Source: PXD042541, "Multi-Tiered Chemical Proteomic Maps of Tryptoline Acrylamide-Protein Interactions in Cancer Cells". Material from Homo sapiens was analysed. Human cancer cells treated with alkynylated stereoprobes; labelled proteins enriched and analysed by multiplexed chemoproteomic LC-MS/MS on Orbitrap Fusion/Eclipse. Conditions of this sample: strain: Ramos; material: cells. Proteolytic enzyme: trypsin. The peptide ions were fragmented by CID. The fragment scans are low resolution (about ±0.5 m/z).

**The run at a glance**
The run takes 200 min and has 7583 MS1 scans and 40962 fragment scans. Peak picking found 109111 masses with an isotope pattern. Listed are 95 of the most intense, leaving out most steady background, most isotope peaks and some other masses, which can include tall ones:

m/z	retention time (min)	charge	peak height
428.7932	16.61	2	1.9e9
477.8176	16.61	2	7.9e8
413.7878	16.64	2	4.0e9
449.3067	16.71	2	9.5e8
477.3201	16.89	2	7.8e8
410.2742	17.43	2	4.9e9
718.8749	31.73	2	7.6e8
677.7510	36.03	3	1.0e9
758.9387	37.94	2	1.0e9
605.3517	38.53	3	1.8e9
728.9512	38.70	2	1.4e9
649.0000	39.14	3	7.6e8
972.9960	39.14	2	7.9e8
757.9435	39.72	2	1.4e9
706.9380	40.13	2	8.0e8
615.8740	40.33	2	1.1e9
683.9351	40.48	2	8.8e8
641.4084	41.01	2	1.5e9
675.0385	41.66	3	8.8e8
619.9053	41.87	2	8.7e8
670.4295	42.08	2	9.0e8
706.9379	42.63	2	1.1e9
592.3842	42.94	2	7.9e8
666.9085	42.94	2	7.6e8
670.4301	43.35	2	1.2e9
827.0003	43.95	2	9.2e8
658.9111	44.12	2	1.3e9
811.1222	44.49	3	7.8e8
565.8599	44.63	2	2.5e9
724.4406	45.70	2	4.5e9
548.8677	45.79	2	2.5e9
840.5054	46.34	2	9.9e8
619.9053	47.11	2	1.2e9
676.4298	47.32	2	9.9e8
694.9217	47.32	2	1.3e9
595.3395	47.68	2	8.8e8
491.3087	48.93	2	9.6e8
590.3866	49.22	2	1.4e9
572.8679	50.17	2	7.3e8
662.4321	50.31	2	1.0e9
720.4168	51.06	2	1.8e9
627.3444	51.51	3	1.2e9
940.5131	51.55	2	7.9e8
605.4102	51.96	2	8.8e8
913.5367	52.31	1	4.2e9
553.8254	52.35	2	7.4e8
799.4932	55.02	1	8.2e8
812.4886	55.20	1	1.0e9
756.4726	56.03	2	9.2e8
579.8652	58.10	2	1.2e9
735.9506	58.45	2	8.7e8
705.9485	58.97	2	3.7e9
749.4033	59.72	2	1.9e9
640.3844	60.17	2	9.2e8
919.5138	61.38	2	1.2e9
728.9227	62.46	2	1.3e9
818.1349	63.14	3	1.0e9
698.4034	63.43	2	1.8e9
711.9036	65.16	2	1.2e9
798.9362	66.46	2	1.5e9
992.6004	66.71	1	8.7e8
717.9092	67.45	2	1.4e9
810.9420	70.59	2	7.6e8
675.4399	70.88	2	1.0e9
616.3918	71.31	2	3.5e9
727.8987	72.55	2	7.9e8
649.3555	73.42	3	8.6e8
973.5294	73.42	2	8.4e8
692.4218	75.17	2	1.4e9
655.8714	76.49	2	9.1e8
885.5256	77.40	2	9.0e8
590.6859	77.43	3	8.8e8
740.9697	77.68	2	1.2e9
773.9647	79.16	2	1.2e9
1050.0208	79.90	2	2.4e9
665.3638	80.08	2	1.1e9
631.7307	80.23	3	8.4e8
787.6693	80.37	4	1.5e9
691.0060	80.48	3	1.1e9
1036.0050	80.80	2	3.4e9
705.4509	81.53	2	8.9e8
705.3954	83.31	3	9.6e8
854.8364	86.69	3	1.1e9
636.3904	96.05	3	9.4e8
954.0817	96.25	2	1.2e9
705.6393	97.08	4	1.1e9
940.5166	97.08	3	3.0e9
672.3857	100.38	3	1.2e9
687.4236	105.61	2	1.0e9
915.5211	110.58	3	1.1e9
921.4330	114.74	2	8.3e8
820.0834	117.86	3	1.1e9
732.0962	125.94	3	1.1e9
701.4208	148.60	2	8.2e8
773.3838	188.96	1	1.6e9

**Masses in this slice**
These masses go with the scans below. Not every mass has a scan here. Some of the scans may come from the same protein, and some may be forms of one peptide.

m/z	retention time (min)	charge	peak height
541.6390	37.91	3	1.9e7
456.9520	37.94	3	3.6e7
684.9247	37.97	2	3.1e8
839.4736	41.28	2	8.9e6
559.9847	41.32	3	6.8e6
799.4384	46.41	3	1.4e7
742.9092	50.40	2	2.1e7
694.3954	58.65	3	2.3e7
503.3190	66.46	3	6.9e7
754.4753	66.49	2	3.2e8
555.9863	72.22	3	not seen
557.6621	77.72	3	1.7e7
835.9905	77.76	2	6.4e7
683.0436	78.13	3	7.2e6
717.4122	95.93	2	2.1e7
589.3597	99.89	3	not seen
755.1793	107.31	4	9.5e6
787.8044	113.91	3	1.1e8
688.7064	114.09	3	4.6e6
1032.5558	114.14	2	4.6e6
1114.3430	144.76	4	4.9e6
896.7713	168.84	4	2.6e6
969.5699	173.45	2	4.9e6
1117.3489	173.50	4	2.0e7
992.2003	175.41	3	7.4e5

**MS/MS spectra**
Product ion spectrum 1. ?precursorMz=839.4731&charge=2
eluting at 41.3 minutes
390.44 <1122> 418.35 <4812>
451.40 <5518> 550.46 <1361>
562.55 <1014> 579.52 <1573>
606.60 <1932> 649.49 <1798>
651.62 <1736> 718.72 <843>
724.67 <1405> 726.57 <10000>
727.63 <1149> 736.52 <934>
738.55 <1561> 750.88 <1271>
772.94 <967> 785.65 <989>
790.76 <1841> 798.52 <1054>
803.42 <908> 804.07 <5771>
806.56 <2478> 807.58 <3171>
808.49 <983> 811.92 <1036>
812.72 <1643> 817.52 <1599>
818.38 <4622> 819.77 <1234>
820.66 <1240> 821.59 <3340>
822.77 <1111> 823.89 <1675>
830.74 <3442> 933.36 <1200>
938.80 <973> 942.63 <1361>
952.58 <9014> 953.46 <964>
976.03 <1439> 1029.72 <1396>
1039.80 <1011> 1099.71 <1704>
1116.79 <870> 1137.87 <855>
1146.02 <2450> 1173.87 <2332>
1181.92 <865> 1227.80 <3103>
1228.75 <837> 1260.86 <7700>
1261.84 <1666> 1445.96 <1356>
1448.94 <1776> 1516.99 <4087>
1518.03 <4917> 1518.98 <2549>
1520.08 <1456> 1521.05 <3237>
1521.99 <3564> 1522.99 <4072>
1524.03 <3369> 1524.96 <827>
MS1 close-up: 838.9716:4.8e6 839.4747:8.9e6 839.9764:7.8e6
Peak annotations:
451.40  y1 +K[+304.2071]
579.52  y2 +Q
726.57  y3 +F
942.63  y5 +TD
1029.72  y6 +S
1116.79  y7 +S
1260.86  y9 +SG
418.35  b1 +[+304.2071]-I
562.55  b3 +SG
649.49  b4 +S
736.52  b5 +S
952.58  b7 +TD
1099.71  b8 +F
1227.80  b9 +Q
390.44  a1
830.74  precursor-H2O(2+)
727.63  y3 isotope
953.46  b7 isotope
1228.75  b9 isotope
1261.84  y9 isotope
Potential peptides: {"[+304.2071]-ISGSSTDFQK[+304.2071]": "99%"}
From: Coiled-coil domain-containing protein 18 (CCDC18, Q5T9S5)

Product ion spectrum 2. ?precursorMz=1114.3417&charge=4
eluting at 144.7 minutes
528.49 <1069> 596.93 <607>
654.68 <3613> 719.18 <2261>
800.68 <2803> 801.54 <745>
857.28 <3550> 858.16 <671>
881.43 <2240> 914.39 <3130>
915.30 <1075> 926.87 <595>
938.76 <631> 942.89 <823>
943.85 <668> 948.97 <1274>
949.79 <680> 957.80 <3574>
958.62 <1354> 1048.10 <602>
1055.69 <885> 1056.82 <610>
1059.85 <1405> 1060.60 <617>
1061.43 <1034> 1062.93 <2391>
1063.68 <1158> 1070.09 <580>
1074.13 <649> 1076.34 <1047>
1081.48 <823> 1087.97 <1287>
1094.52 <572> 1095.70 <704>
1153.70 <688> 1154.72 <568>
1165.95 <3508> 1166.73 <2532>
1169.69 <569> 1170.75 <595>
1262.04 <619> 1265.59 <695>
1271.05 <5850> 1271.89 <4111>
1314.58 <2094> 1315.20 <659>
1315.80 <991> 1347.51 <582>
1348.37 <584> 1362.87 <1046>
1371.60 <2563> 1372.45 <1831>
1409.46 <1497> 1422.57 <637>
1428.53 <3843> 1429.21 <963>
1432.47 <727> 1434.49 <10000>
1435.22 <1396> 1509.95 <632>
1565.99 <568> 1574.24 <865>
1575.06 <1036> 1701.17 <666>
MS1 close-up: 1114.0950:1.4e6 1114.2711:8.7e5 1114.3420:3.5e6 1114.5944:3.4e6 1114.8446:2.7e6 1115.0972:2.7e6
Peak annotations:
1055.69  y6
528.49  y6(2+)
1170.75  y7 +D
881.43  y12(2+)
1059.85  y15(2+) +EID
1165.95  y17(2+) +PD
1271.05  y19(2+) +PL
1314.58  y20(2+) +S
1371.60  y21(2+) +N
1428.53  y22(2+) +L
1509.95  y23(2+) +Y
1574.24  y24(2+) +E
596.93  b5(2+)
654.68  b6(2+) +D
719.18  b7(2+) +E
800.68  b8(2+) +Y
857.28  b9(2+) +L
914.39  b10(2+) +N
957.80  b11(2+) +S
1062.93  b13(2+) +PL
1347.51  b18(2+)
1153.70  y7-NH3
1362.87  y21-H2O(2+)
1056.82  y6 isotope
1154.72  y7-NH3 isotope
Potential peptides: {"[+304.2071]-TLQK[+304.2071]LDEYLNSPLPDEIDEN[+0.9840]SMEDIK[+304.2071]FSTR": "75%"}
From: Chloride intracellular channel protein 4 (CLIC4, Q9Y696), if the peptide is right

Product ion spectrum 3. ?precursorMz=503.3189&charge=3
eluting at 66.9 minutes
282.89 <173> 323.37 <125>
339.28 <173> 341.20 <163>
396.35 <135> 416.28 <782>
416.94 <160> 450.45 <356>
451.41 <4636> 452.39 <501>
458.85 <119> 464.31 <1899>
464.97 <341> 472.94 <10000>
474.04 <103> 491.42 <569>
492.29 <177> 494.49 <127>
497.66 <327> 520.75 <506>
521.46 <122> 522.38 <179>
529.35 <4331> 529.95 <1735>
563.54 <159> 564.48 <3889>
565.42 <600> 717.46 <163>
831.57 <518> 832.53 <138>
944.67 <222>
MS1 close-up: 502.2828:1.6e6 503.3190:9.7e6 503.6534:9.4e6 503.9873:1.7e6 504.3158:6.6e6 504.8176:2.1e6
Peak annotations:
451.41  y1 +K[+304.2071]
564.48  y2 +L
491.42  b2 +[+304.2071]-SV
717.46  b4 +PE
831.57  b5 +N
416.28  b5(2+)
944.67  b6 +L
472.94  b6(2+)
529.35  b7(2+) +L
497.66  precursor-H2O(3+)
452.39  y1 isotope
492.29  b2 isotope
565.42  y2 isotope
832.53  b5 isotope
Potential peptides: {"[+304.2071]-SVPENLLK[+304.2071]": "99%"}
From: Aminoacyl tRNA synthase complex-interacting multifunctional protein 2 (AIMP2, Q13155)

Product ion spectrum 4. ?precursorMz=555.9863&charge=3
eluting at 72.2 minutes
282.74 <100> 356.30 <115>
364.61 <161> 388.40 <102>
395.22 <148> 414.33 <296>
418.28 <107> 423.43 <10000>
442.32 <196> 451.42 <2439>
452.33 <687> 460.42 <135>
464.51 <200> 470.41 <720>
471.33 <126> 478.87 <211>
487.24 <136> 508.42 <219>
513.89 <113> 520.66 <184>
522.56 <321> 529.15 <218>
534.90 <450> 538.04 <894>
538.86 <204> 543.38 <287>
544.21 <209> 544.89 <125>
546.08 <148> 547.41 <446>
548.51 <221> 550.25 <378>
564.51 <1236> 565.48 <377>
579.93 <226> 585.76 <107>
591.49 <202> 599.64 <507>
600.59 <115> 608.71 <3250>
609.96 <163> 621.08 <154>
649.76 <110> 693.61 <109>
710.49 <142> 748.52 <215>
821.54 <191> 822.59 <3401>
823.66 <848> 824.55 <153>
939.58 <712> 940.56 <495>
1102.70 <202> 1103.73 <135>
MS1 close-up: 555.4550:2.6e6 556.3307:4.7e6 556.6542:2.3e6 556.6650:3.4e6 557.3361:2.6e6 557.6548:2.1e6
Peak annotations:
451.42  y1 +K[+304.2071]
564.51  y2 +L
478.87  y5(2+) +NDY
939.58  b5
608.71  b7(2+) +YL
550.25  precursor-H2O(3+)
452.33  y1 isotope
565.48  y2 isotope
940.56  b5 isotope
Potential peptides: {"[+304.2071]-ELYNDYLK[+304.2071]": "99%"}
From: Unhealthy ribosome biogenesis protein 2 homolog (URB2, Q14146)

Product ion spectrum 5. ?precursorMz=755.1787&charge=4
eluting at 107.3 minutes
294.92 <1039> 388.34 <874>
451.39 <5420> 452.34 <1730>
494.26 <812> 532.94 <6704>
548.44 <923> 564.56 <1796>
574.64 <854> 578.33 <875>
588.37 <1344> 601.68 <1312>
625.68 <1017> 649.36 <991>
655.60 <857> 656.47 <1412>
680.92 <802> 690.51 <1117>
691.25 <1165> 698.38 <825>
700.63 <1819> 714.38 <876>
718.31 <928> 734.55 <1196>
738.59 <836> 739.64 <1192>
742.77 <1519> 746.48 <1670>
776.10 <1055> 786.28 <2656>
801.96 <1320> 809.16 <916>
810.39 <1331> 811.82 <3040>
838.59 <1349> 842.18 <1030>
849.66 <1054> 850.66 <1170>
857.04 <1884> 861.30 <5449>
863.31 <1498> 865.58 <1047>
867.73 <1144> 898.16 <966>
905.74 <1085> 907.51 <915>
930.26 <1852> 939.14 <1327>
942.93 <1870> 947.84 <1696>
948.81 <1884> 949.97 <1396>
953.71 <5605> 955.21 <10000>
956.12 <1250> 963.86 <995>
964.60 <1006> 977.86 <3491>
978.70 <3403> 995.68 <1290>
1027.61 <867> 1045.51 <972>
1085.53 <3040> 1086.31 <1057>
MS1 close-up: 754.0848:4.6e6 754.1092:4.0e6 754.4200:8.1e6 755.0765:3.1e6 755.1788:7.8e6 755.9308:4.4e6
Peak annotations:
451.39  y1 +K[+304.2071]
588.37  y2 +H
294.92  y2(2+)
849.66  y4 +FN
964.60  y5 +D
977.86  y14(2+)
532.94  b4(2+)
811.82  b9(2+)
861.30  b10(2+) +V
942.93  b11(2+) +Y
1027.61  b13(2+) +AV
1085.53  b14(2+) +D
452.34  y1 isotope
Potential peptides: {"[+304.2071]-IVK[+304.2071]DGEEEIVYAVDFNHK[+304.2071]": "99%"}
From: Cleavage and polyadenylation specificity factor subunit 2 (CPSF2, Q9P2I0)

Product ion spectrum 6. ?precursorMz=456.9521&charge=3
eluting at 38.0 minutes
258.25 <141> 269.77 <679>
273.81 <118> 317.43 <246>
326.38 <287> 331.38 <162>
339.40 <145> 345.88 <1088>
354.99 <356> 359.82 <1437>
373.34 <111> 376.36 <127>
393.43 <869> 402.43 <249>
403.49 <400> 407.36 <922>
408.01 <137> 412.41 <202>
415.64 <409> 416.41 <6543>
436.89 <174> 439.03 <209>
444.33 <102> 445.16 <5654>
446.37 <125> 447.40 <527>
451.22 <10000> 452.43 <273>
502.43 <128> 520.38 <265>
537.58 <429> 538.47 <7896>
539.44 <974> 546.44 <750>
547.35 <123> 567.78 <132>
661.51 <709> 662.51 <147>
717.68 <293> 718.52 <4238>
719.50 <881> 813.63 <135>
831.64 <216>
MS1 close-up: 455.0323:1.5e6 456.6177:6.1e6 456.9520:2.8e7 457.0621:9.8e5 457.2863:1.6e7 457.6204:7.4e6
Peak annotations:
538.47  y2 +SK[+304.2071]
269.77  y2(2+)
326.38  y3(2+) +L
354.99  y4(2+) +G
412.41  y5(2+) +D
447.40  b2 +[+304.2071]-AA
546.44  b3 +V
661.51  b4 +D
718.52  b5 +G
359.82  b5(2+)
831.64  b6 +L
416.41  b6(2+)
520.38  y2-H2O
345.88  y4-H2O(2+)
403.49  y5-H2O(2+)
407.36  b6-H2O(2+)
451.22  precursor-H2O(3+)
539.44  y2 isotope
547.35  b3 isotope
662.51  b4 isotope
719.50  b5 isotope
Potential peptides: {"[+304.2071]-AAVDGLSK[+304.2071]": "99%"}
From: Aminoacyl tRNA synthase complex-interacting multifunctional protein 2 (AIMP2, Q13155)

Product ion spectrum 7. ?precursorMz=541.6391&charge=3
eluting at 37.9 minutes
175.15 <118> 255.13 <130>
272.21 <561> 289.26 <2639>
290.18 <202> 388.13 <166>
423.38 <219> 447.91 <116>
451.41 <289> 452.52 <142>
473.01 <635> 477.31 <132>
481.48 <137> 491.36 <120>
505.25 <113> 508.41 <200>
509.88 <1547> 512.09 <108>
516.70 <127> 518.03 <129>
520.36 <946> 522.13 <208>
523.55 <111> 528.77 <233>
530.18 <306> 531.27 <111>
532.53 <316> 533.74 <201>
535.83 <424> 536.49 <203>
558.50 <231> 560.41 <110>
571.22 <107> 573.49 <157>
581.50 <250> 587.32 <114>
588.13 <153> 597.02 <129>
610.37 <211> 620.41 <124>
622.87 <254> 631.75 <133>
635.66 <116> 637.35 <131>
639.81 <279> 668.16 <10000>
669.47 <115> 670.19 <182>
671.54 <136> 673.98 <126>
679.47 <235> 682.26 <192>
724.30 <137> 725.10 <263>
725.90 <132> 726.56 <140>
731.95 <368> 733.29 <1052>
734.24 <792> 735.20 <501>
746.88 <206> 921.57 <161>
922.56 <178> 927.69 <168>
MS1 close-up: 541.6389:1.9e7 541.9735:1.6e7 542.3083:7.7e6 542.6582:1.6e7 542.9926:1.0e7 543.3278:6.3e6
Peak annotations:
289.26  y2 +NR
532.53  y4 +QD
679.47  y5 +F
423.38  b5(2+)
473.01  b6(2+) +V
668.16  b9(2+) +FQD
725.10  b10(2+) +N
272.21  y2-NH3
535.83  precursor-H2O(3+)
Potential peptides: {"[+304.2071]-REIAAVFQDNR": "99%"}
From: Large ribosomal subunit protein uL10m (MRPL10, Q7Z7H8)

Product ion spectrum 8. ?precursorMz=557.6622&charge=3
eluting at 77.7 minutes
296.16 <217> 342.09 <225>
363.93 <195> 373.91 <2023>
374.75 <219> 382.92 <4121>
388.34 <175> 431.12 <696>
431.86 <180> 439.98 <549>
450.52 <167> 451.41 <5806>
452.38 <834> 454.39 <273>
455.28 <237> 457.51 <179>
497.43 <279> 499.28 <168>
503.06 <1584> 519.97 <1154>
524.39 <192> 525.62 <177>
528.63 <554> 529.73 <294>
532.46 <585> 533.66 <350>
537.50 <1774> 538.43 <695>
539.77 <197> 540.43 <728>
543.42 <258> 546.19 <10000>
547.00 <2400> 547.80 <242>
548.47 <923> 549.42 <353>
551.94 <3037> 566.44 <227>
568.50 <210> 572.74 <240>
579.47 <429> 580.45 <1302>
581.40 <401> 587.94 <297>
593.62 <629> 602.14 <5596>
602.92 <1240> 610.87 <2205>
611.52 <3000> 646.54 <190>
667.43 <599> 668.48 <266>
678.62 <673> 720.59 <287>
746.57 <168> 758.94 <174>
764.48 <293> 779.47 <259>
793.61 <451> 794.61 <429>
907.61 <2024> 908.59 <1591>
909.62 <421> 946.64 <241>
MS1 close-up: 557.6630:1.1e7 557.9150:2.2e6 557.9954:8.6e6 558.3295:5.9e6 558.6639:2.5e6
Peak annotations:
451.41  y1 +K[+304.2071]
580.45  y2 +E
667.43  y3 +S
764.48  y4 +P
382.92  y4(2+)
439.98  y5(2+) +N
497.43  y6(2+) +D
678.62  b3 +[+304.2071]-FLI
793.61  b4 +D
907.61  b5 +N
454.39  b5(2+)
503.06  b6(2+) +P
546.19  b7(2+) +S
373.91  y4-H2O(2+)
602.14  b8-H2O(2+)
537.50  b7-H2O(2+) or a2
551.94  precursor-H2O(3+)
581.40  y2 isotope
668.48  y3 isotope
Potential peptides: {"[+304.2071]-FLIDNPSEK[+304.2071]": "99%"}
From: Cleavage and polyadenylation specificity factor subunit 2 (CPSF2, Q9P2I0)

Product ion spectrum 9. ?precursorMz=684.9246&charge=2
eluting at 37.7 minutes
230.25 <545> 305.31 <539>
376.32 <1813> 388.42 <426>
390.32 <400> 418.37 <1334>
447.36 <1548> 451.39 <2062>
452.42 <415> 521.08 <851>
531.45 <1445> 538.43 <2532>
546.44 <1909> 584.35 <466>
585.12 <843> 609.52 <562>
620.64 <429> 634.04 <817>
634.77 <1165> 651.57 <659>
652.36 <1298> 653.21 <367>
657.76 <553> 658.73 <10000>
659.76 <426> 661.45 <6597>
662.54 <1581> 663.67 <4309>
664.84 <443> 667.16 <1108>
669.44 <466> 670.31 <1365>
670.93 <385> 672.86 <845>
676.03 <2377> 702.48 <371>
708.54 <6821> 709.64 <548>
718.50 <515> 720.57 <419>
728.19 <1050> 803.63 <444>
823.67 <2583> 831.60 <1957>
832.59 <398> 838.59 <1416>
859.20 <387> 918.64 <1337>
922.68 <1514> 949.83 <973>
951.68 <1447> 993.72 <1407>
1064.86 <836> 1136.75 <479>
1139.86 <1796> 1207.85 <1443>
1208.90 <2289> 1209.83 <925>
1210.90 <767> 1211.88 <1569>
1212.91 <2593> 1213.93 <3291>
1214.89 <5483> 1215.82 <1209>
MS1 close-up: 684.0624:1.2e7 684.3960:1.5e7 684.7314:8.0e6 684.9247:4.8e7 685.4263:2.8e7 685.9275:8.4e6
Same neutral mass as scan 6, at another charge and at about the same time. The peaks in common include that scan's b2, b3, b4, b5, b6 and y2.
Peak annotations:
451.39  y1 +K[+304.2071]
538.43  y2 +S
651.57  y3 +L
708.54  y4 +G
823.67  y5 +D
922.68  y6 +V
993.72  y7 +A
376.32  b1 +[+304.2071]-A
447.36  b2 +A
546.44  b3 +V
661.45  b4 +D
718.50  b5 +G
831.60  b6 +L
918.64  b7 +S
803.63  a6
676.03  precursor-H2O(2+)
452.42  y1 isotope
662.54  b4 isotope
709.64  y4 isotope
832.59  b6 isotope
Potential peptides: {"[+304.2071]-AAVDGLSK[+304.2071]": "99%"}
From: Aminoacyl tRNA synthase complex-interacting multifunctional protein 2 (AIMP2, Q13155)

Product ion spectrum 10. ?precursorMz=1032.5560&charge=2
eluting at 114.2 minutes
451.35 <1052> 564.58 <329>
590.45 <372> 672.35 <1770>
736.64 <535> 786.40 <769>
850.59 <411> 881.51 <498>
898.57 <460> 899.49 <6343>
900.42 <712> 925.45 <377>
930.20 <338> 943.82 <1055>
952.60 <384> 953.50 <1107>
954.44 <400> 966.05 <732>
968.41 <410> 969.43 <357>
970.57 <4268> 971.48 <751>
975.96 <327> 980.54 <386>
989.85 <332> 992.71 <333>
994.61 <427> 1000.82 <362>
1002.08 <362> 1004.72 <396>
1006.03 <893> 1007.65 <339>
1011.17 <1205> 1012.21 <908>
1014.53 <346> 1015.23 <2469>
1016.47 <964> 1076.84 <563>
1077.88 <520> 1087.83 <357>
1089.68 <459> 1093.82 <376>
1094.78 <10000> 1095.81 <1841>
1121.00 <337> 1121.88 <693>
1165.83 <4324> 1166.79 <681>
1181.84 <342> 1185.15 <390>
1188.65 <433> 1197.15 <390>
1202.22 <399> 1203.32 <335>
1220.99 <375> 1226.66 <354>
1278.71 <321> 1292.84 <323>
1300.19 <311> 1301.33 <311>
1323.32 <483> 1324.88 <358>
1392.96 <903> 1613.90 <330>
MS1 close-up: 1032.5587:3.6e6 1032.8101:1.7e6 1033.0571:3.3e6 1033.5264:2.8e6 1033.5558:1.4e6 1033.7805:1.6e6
Peak annotations:
451.35  y1 +K[+304.2071]
564.58  y2 +L
736.64  y4 +TA
850.59  y5 +N
1094.78  y7 +PF
1165.83  y8 +A
1392.96  y10 +NL
672.35  b3 +[+304.2071]-SC[+47.9847]E
786.40  b4 +N
899.49  b5 +L
970.57  b6 +A
1613.90  b12
1076.84  y7-H2O
881.51  b5-H2O
952.60  b6-H2O
953.50  b6-NH3
900.42  b5 isotope
954.44  b6-NH3 isotope
971.48  b6 isotope
1095.81  y7 isotope
1166.79  y8 isotope
Potential peptides: {"[+304.2071]-SC[+47.9847]ENLAPFNTALK[+304.2071]": "85%"}
From: Aminoacyl tRNA synthase complex-interacting multifunctional protein 2 (AIMP2, Q13155)

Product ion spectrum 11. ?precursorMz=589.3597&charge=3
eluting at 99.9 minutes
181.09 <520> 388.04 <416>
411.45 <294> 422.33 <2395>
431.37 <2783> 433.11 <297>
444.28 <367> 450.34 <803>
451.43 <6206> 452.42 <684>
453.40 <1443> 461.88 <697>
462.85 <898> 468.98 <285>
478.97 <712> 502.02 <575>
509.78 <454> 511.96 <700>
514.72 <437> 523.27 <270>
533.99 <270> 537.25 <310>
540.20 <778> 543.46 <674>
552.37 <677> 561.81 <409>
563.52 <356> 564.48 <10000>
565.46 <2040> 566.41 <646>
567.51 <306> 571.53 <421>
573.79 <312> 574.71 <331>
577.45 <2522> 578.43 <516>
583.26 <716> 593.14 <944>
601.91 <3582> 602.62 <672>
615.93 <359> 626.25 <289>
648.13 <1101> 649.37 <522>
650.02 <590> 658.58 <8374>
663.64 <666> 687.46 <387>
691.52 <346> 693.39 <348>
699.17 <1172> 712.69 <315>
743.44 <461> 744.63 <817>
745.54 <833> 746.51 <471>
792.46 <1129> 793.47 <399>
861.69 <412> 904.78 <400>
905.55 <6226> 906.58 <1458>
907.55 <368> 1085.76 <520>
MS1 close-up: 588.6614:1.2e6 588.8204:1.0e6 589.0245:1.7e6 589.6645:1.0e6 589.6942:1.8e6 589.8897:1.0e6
Peak annotations:
451.43  y1 +K[+304.2071]
564.48  y2 +L
663.64  y3 +V
861.69  y5 +PT
792.46  b5
905.55  b6 +L
453.40  b6(2+)
502.02  b7(2+) +P
552.37  b8(2+) +T
601.91  b9(2+) +V
658.58  b10(2+) +L
422.33  y5-H2O(2+)
593.14  b9-H2O(2+)
431.37  y5(2+) or b2-H2O
452.42  y1 isotope
565.46  y2 isotope
793.47  b5 isotope
906.58  b6 isotope
Potential peptides: {"[+304.2071]-GSIDDLPTVLK[+304.2071]": "99%"}
From: Unhealthy ribosome biogenesis protein 2 homolog (URB2, Q14146)

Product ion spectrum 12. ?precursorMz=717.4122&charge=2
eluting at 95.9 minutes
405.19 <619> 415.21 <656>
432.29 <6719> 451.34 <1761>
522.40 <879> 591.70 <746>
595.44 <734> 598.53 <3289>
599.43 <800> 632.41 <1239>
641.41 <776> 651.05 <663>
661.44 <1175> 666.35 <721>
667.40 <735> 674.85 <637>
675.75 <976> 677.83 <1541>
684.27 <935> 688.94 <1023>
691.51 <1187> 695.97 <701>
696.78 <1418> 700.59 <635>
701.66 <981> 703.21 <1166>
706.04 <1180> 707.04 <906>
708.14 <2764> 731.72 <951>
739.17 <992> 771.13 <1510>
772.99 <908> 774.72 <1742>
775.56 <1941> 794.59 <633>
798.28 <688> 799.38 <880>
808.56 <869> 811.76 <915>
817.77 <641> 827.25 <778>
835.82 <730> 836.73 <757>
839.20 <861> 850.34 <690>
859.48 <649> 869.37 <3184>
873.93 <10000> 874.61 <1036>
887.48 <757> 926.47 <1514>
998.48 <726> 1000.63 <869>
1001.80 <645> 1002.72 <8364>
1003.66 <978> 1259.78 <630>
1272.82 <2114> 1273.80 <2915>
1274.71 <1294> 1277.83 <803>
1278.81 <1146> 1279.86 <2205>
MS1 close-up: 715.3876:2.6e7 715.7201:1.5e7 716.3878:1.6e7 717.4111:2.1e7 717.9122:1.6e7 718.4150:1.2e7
Peak annotations:
432.29  y3 +WAR
1000.63  y8
661.44  b3 +[+304.2071]-EQV
774.72  b4 +L
887.48  b5 +L
1002.72  b6 +D
1259.78  b8 +WA
415.21  y3-NH3
1001.80  y8 isotope
1003.66  b6 isotope
Potential peptides: {"[+304.2071]-EQVLLDWAR": "95%"}
From: Unhealthy ribosome biogenesis protein 2 homolog (URB2, Q14146)

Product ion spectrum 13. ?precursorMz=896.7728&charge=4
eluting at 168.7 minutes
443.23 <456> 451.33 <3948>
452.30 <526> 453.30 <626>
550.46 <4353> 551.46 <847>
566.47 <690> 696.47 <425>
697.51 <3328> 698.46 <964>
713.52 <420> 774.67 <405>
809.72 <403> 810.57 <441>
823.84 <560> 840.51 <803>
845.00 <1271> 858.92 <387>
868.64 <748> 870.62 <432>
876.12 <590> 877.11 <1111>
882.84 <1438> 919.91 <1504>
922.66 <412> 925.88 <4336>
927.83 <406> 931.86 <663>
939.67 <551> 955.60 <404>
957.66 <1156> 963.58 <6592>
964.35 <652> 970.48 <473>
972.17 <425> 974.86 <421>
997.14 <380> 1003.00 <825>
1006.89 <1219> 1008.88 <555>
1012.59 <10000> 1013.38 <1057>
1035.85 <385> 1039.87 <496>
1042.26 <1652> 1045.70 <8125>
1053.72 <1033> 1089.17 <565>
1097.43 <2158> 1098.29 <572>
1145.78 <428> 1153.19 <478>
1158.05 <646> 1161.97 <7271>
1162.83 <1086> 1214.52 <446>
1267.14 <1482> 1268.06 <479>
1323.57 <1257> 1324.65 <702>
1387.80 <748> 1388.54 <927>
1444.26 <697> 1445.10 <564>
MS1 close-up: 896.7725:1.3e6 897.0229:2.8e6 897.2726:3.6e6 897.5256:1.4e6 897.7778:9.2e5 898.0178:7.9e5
Peak annotations:
451.33  y1 +K[+304.2071]
550.46  y2 +V
697.51  y3 +F
810.57  y4 +L
939.67  y5 +E
696.47  y9(2+)
1042.26  y19(3+)
955.60  b9
1097.43  b14(2+)
1161.97  b15(2+) +E
1267.14  b17(2+) +PL
845.00  b17(3+)
1323.57  b18(2+) +I
882.84  b18(3+)
925.88  b19(3+) +E
1444.26  b20(2+) +L
963.58  b20(3+)
1012.59  b21(3+) +F
1045.70  b22(3+) +V
922.66  y5-NH3
443.23  b4-H2O
452.30  y1 isotope
551.46  y2 isotope
698.46  y3 isotope
Potential peptides: {"[+42.0106]-ALSM[+15.9949]PLNGLK[+304.2071]EEDK[+304.2071]EPLIELFVK[+304.2071]": "99%"}
From: Chloride intracellular channel protein 4 (CLIC4, Q9Y696)

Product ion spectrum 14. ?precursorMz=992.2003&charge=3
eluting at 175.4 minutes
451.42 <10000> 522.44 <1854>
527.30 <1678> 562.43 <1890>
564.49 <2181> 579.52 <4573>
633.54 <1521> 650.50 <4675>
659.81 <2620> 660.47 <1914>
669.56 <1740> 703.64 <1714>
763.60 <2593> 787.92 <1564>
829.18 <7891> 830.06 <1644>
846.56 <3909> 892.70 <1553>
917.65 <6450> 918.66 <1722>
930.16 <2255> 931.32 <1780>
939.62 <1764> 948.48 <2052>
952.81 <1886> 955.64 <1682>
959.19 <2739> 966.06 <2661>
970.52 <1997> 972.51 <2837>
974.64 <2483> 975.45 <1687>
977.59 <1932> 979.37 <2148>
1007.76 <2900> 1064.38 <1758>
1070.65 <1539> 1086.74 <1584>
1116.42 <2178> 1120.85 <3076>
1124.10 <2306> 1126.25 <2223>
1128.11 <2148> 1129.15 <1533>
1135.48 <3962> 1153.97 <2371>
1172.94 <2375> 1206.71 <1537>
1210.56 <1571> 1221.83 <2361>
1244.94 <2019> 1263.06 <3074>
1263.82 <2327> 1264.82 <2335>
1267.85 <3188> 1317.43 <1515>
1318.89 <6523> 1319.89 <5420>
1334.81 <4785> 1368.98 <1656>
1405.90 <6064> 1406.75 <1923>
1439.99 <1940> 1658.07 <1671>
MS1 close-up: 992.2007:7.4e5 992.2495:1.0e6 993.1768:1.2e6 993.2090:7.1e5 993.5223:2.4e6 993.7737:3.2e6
Peak annotations:
451.42  y1 +K[+304.2071]
522.44  y2 +A
669.56  y3 +F
829.18  y12(2+)
1206.71  y19(2+)
1318.89  b9
1153.97  b18(2+)
1263.06  b20(2+) +FA
972.51  b6-H2O
1319.89  b9 isotope
Potential peptides: {"[+304.2071]-EEIQDASQLPPAFDLFEAFAK[+304.2071]": "90%"}
From: Histone-lysine N-methyltransferase SMYD3 (SMYD3, Q9H7B4)

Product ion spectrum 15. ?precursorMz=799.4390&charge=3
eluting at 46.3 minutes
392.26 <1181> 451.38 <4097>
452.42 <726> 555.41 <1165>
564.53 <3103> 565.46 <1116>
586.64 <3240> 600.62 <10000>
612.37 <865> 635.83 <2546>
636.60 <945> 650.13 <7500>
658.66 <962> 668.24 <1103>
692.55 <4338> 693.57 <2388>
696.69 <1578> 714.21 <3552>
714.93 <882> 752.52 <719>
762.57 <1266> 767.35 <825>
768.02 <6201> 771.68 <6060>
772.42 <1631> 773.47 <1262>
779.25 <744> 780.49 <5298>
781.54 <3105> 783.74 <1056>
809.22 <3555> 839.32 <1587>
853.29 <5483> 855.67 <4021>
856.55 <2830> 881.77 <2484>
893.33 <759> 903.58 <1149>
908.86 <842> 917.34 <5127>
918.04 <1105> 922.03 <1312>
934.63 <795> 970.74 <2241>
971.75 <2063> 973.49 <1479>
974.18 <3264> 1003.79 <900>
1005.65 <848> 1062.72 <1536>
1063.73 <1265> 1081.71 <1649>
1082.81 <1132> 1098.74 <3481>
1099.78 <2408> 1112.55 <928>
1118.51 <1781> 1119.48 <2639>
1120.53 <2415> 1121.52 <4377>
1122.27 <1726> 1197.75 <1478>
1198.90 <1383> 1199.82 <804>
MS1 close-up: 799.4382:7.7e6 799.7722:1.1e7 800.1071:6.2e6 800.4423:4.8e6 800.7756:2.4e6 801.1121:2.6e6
Peak annotations:
451.38  y1 +K[+304.2071]
564.53  y2 +L
692.55  y4 +GA
855.67  y5 +Y
970.74  y6 +D
1098.74  y7 +Q
1197.75  y8 +V
668.24  y9(2+) +H
696.69  y10(2+) +G
809.22  y13(2+) +PGA
893.33  y15(2+) +PA
392.26  b1 +[+304.2071]-S
555.41  b2 +Y
612.37  b3 +G
780.49  b5 +PA
934.63  b7 +PG
1005.65  b8 +A
1062.72  b9 +G
600.62  b10(2+) +H
650.13  b11(2+) +V
714.21  b12(2+) +Q
771.68  b13(2+) +D
853.29  b14(2+) +Y
881.77  b15(2+) +G
917.34  b16(2+) +A
973.49  b17(2+) +L
1081.71  y7-NH3
752.52  a5
762.57  b13-H2O(2+) or b5-H2O
452.42  y1 isotope
565.46  y2 isotope
693.57  y4 isotope
781.54  b5 isotope
856.55  y5 isotope
1063.73  b9 isotope
1082.81  y7-NH3 isotope
1099.78  y7 isotope
1198.90  y8 isotope
Potential peptides: {"[+304.2071]-SYGPAPGAGHVQDYGALK[+304.2071]": "99%"}
From: a variant or close relative of Aminoacyl tRNA synthase complex-interacting multifunctional protein 2 (AIMP2, Q13155)

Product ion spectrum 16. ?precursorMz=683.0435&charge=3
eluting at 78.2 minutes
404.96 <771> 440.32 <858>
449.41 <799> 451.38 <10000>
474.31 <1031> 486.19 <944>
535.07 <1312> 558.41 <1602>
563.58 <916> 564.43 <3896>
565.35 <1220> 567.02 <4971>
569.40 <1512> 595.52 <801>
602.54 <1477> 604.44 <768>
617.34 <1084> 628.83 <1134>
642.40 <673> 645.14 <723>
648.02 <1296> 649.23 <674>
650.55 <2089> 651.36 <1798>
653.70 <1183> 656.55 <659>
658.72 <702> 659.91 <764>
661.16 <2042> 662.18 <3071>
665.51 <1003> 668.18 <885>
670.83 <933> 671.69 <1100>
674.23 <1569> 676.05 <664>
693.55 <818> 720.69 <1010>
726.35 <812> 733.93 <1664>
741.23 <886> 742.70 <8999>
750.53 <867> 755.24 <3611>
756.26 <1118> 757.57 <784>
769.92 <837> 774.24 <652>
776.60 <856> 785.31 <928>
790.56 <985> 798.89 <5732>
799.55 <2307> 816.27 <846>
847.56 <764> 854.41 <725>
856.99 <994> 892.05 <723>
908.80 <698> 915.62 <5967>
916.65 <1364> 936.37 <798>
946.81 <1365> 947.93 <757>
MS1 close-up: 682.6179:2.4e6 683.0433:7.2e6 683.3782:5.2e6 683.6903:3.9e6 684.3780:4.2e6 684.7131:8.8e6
Peak annotations:
451.38  y1 +K[+304.2071]
564.43  y2 +I
693.55  y3 +E
567.02  y7(2+)
602.54  y8(2+) +A
757.57  b4
915.62  b6 +SA
742.70  b11(2+)
798.89  b12(2+) +I
449.41  b6-H2O(2+)
642.40  a3
916.65  b6 isotope
Potential peptides: {"[+304.2071]-MFSSSAPVDQEIK[+304.2071]": "99%"}
From: Coiled-coil domain-containing protein 18 (CCDC18, Q5T9S5)

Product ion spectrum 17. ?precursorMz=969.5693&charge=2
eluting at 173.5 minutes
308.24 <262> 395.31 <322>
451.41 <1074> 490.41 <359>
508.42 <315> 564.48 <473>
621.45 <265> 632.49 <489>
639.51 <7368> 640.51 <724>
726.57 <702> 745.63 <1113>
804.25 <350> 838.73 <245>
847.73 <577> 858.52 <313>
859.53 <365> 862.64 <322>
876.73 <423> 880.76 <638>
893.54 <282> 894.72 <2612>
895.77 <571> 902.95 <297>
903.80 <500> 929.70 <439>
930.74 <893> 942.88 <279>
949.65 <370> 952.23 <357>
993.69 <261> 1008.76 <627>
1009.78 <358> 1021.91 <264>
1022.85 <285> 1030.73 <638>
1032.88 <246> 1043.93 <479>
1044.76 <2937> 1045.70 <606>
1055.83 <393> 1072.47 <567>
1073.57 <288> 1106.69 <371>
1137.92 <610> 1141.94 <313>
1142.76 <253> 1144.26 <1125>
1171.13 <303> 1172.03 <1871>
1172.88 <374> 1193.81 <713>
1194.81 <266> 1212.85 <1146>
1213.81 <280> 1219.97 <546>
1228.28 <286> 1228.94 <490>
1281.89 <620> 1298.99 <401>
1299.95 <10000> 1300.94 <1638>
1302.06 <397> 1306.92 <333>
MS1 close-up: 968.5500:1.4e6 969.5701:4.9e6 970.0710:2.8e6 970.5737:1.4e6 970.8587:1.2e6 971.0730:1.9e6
Peak annotations:
639.51  y6
726.57  y7 +S
894.72  y9 +PA
1008.76  y10 +N
1193.81  y12 +NA
1306.92  y13 +I
632.49  b3 +[+304.2071]-DIV
745.63  b4 +I
930.74  b6 +NA
1044.76  b7 +N
1141.94  b8 +P
1212.85  b9 +A
1299.95  b10 +S
621.45  y6-H2O
876.73  y9-H2O
1281.89  b10-H2O
640.51  y6 isotope
895.77  y9 isotope
1009.78  y10 isotope
1045.70  b7 isotope
1142.76  b8 isotope
1213.81  b9 isotope
1300.94  b10 isotope
Potential peptides: {"[+304.2071]-DIVINANPASPPLSLL": "99%"}
From: Aminoacyl tRNA synthase complex-interacting multifunctional protein 2 (AIMP2, Q13155)

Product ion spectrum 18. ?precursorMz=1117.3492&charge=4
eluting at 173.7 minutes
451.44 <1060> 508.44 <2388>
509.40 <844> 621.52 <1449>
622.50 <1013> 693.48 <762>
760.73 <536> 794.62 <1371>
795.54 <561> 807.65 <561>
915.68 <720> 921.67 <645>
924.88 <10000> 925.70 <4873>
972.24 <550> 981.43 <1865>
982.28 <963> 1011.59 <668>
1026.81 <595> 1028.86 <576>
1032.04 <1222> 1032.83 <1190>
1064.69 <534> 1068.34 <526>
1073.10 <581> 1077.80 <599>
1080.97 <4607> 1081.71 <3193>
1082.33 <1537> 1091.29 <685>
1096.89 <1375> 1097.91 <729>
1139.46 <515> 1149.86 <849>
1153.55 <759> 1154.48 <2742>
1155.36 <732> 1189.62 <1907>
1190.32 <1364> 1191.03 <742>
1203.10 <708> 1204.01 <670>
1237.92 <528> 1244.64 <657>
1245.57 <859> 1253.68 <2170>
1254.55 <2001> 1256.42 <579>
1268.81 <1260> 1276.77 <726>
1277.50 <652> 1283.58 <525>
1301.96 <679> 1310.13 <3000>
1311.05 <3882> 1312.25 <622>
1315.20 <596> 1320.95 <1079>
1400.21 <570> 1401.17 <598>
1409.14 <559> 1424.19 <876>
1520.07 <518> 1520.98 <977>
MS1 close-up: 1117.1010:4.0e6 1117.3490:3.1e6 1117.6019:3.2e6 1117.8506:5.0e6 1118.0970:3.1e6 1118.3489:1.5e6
Peak annotations:
451.44  y1 +K[+304.2071]
508.44  y2 +G
621.52  y3 +L
807.65  y5 +SV
921.67  y6 +N
1149.86  y8 +DL
1032.04  y17(2+)
1189.62  y20(2+) +ADE
1310.13  y22(2+) +IQ
1424.19  y24(2+) +N[+0.9840]I
693.48  b3 +[+304.2071]-M[+15.9949]IQ
794.62  b4 +T
1077.80  b7 +PDA
1203.10  b19(2+)
509.40  y2 isotope
795.54  b4 isotope
Potential peptides: {"[+304.2071]-M[+15.9949]IQTPDADLDVTN[+0.9840]IIQADEPTTLTTNALDLNSVLGK[+304.2071]": "25%", "[+304.2071]-M[+15.9949]IQTPDADLDVTNIIQADEPTTLTTNALDLNSVLGK[+304.2071] isolated at M+1": "20%", "[+304.2071]-M[+15.9949]IQTPDADLDVTNIIQADEPTTLTTN[+0.9840]ALDLNSVLGK[+304.2071]": "15%", "[+304.2071]-M[+15.9949]IQTPDADLDVTNIIQ[+0.9840]ADEPTTLTTNALDLNSVLGK[+304.2071]": "10%"}
From: Aminoacyl tRNA synthase complex-interacting multifunctional protein 2 (AIMP2, Q13155), if the peptide is right

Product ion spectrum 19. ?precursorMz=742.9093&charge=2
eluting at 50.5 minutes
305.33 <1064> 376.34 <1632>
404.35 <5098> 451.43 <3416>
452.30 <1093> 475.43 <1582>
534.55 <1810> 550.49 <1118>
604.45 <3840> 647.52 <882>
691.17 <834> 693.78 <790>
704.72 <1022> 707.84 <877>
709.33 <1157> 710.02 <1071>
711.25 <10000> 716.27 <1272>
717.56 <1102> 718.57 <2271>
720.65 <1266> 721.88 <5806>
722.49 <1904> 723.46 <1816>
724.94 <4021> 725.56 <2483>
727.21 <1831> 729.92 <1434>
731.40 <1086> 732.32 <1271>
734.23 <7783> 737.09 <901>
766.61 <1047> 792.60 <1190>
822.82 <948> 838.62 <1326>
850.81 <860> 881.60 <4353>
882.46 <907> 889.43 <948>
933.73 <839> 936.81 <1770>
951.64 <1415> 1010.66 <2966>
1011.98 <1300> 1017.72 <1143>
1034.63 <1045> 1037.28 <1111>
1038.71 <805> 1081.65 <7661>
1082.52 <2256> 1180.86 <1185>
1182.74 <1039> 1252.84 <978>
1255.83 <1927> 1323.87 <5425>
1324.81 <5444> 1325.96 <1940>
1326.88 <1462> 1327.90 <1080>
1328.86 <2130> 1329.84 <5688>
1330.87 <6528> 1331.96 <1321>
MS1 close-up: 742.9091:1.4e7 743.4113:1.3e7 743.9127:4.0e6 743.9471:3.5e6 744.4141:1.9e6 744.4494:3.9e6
Peak annotations:
647.52  y6
881.60  y8 +FS
1010.66  y9 +E
1081.65  y10 +A
404.35  b1 +[+304.2071]-V
475.43  b2 +A
604.45  b3 +E
838.62  b5 +FS
951.64  b6 +L
1038.71  b7 +S
1182.74  b9 +GS
933.73  b6-H2O
376.34  a1
734.23  precursor-H2O(2+)
882.46  y8 isotope
1082.52  y10 isotope
Potential peptides: {"[+304.2071]-VAEFSLSGSQR": "99%"}
From: Unhealthy ribosome biogenesis protein 2 homolog (URB2, Q14146)

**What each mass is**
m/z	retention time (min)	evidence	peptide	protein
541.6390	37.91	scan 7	[+304.2071]-REIAAVFQDNR	MRPL10
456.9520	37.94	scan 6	[+304.2071]-AAVDGLSK[+304.2071]	AIMP2
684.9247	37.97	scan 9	[+304.2071]-AAVDGLSK[+304.2071]	AIMP2
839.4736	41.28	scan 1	[+304.2071]-ISGSSTDFQK[+304.2071]	CCDC18
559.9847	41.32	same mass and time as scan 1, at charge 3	[+304.2071]-ISGSSTDFQK[+304.2071]	CCDC18
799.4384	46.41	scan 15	[+304.2071]-SYGPAPGAGHVQDYGALK[+304.2071]	a variant or close relative of AIMP2
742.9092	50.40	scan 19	[+304.2071]-VAEFSLSGSQR	URB2
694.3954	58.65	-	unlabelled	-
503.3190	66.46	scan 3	[+304.2071]-SVPENLLK[+304.2071]	AIMP2
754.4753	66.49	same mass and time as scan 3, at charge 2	[+304.2071]-SVPENLLK[+304.2071]	AIMP2
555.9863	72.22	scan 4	[+304.2071]-ELYNDYLK[+304.2071]	URB2
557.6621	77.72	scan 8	[+304.2071]-FLIDNPSEK[+304.2071]	CPSF2
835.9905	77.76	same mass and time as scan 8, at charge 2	[+304.2071]-FLIDNPSEK[+304.2071]	CPSF2
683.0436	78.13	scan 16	[+304.2071]-MFSSSAPVDQEIK[+304.2071]	CCDC18
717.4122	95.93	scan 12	[+304.2071]-EQVLLDWAR	URB2
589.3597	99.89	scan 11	[+304.2071]-GSIDDLPTVLK[+304.2071]	URB2
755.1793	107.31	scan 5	[+304.2071]-IVK[+304.2071]DGEEEIVYAVDFNHK[+304.2071]	CPSF2
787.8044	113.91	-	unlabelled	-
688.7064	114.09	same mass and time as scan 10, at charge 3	[+304.2071]-SC[+47.9847]ENLAPFNTALK[+304.2071]	AIMP2
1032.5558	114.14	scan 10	[+304.2071]-SC[+47.9847]ENLAPFNTALK[+304.2071]	AIMP2
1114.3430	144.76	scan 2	[+304.2071]-TLQK[+304.2071]LDEYLNSPLPDEIDEN[+0.9840]SMEDIK[+304.2071]FSTR (uncertain)	CLIC4, if the peptide is right
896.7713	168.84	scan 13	[+42.0106]-ALSM[+15.9949]PLNGLK[+304.2071]EEDK[+304.2071]EPLIELFVK[+304.2071]	CLIC4
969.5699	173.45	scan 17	[+304.2071]-DIVINANPASPPLSLL	AIMP2
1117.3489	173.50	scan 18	[+304.2071]-M[+15.9949]IQTPDADLDVTN[+0.9840]IIQADEPTTLTTNALDLNSVLGK[+304.2071] (only a guess)	AIMP2, if the peptide is right
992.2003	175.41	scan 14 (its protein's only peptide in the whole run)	[+304.2071]-EEIQDASQLPPAFDLFEAFAK[+304.2071]	SMYD3 (rests on one peptide)

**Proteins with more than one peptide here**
- Scans 1 and 16: 2 peptides of Coiled-coil domain-containing protein 18 (CCDC18, Q5T9S5). These scans cover residues 87-96 and 102-114 of its 1454 residues.
- Scans 3, 6, 9, 10, 15 and 17: 5 peptides of Aminoacyl tRNA synthase complex-interacting multifunctional protein 2 (AIMP2, Q13155) or of its close relatives. Scan 18 may belong here too.
- Scans 4, 11, 12 and 19: 4 peptides of Unhealthy ribosome biogenesis protein 2 homolog (URB2, Q14146). These scans cover residues 41-49, 107-117, 1413-1423 and 1503-1510 of its 1524 residues.
- Scans 5 and 8: 2 peptides of Cleavage and polyadenylation specificity factor subunit 2 (CPSF2, Q9P2I0). These scans cover residues 162-179 and 367-375 of its 782 residues.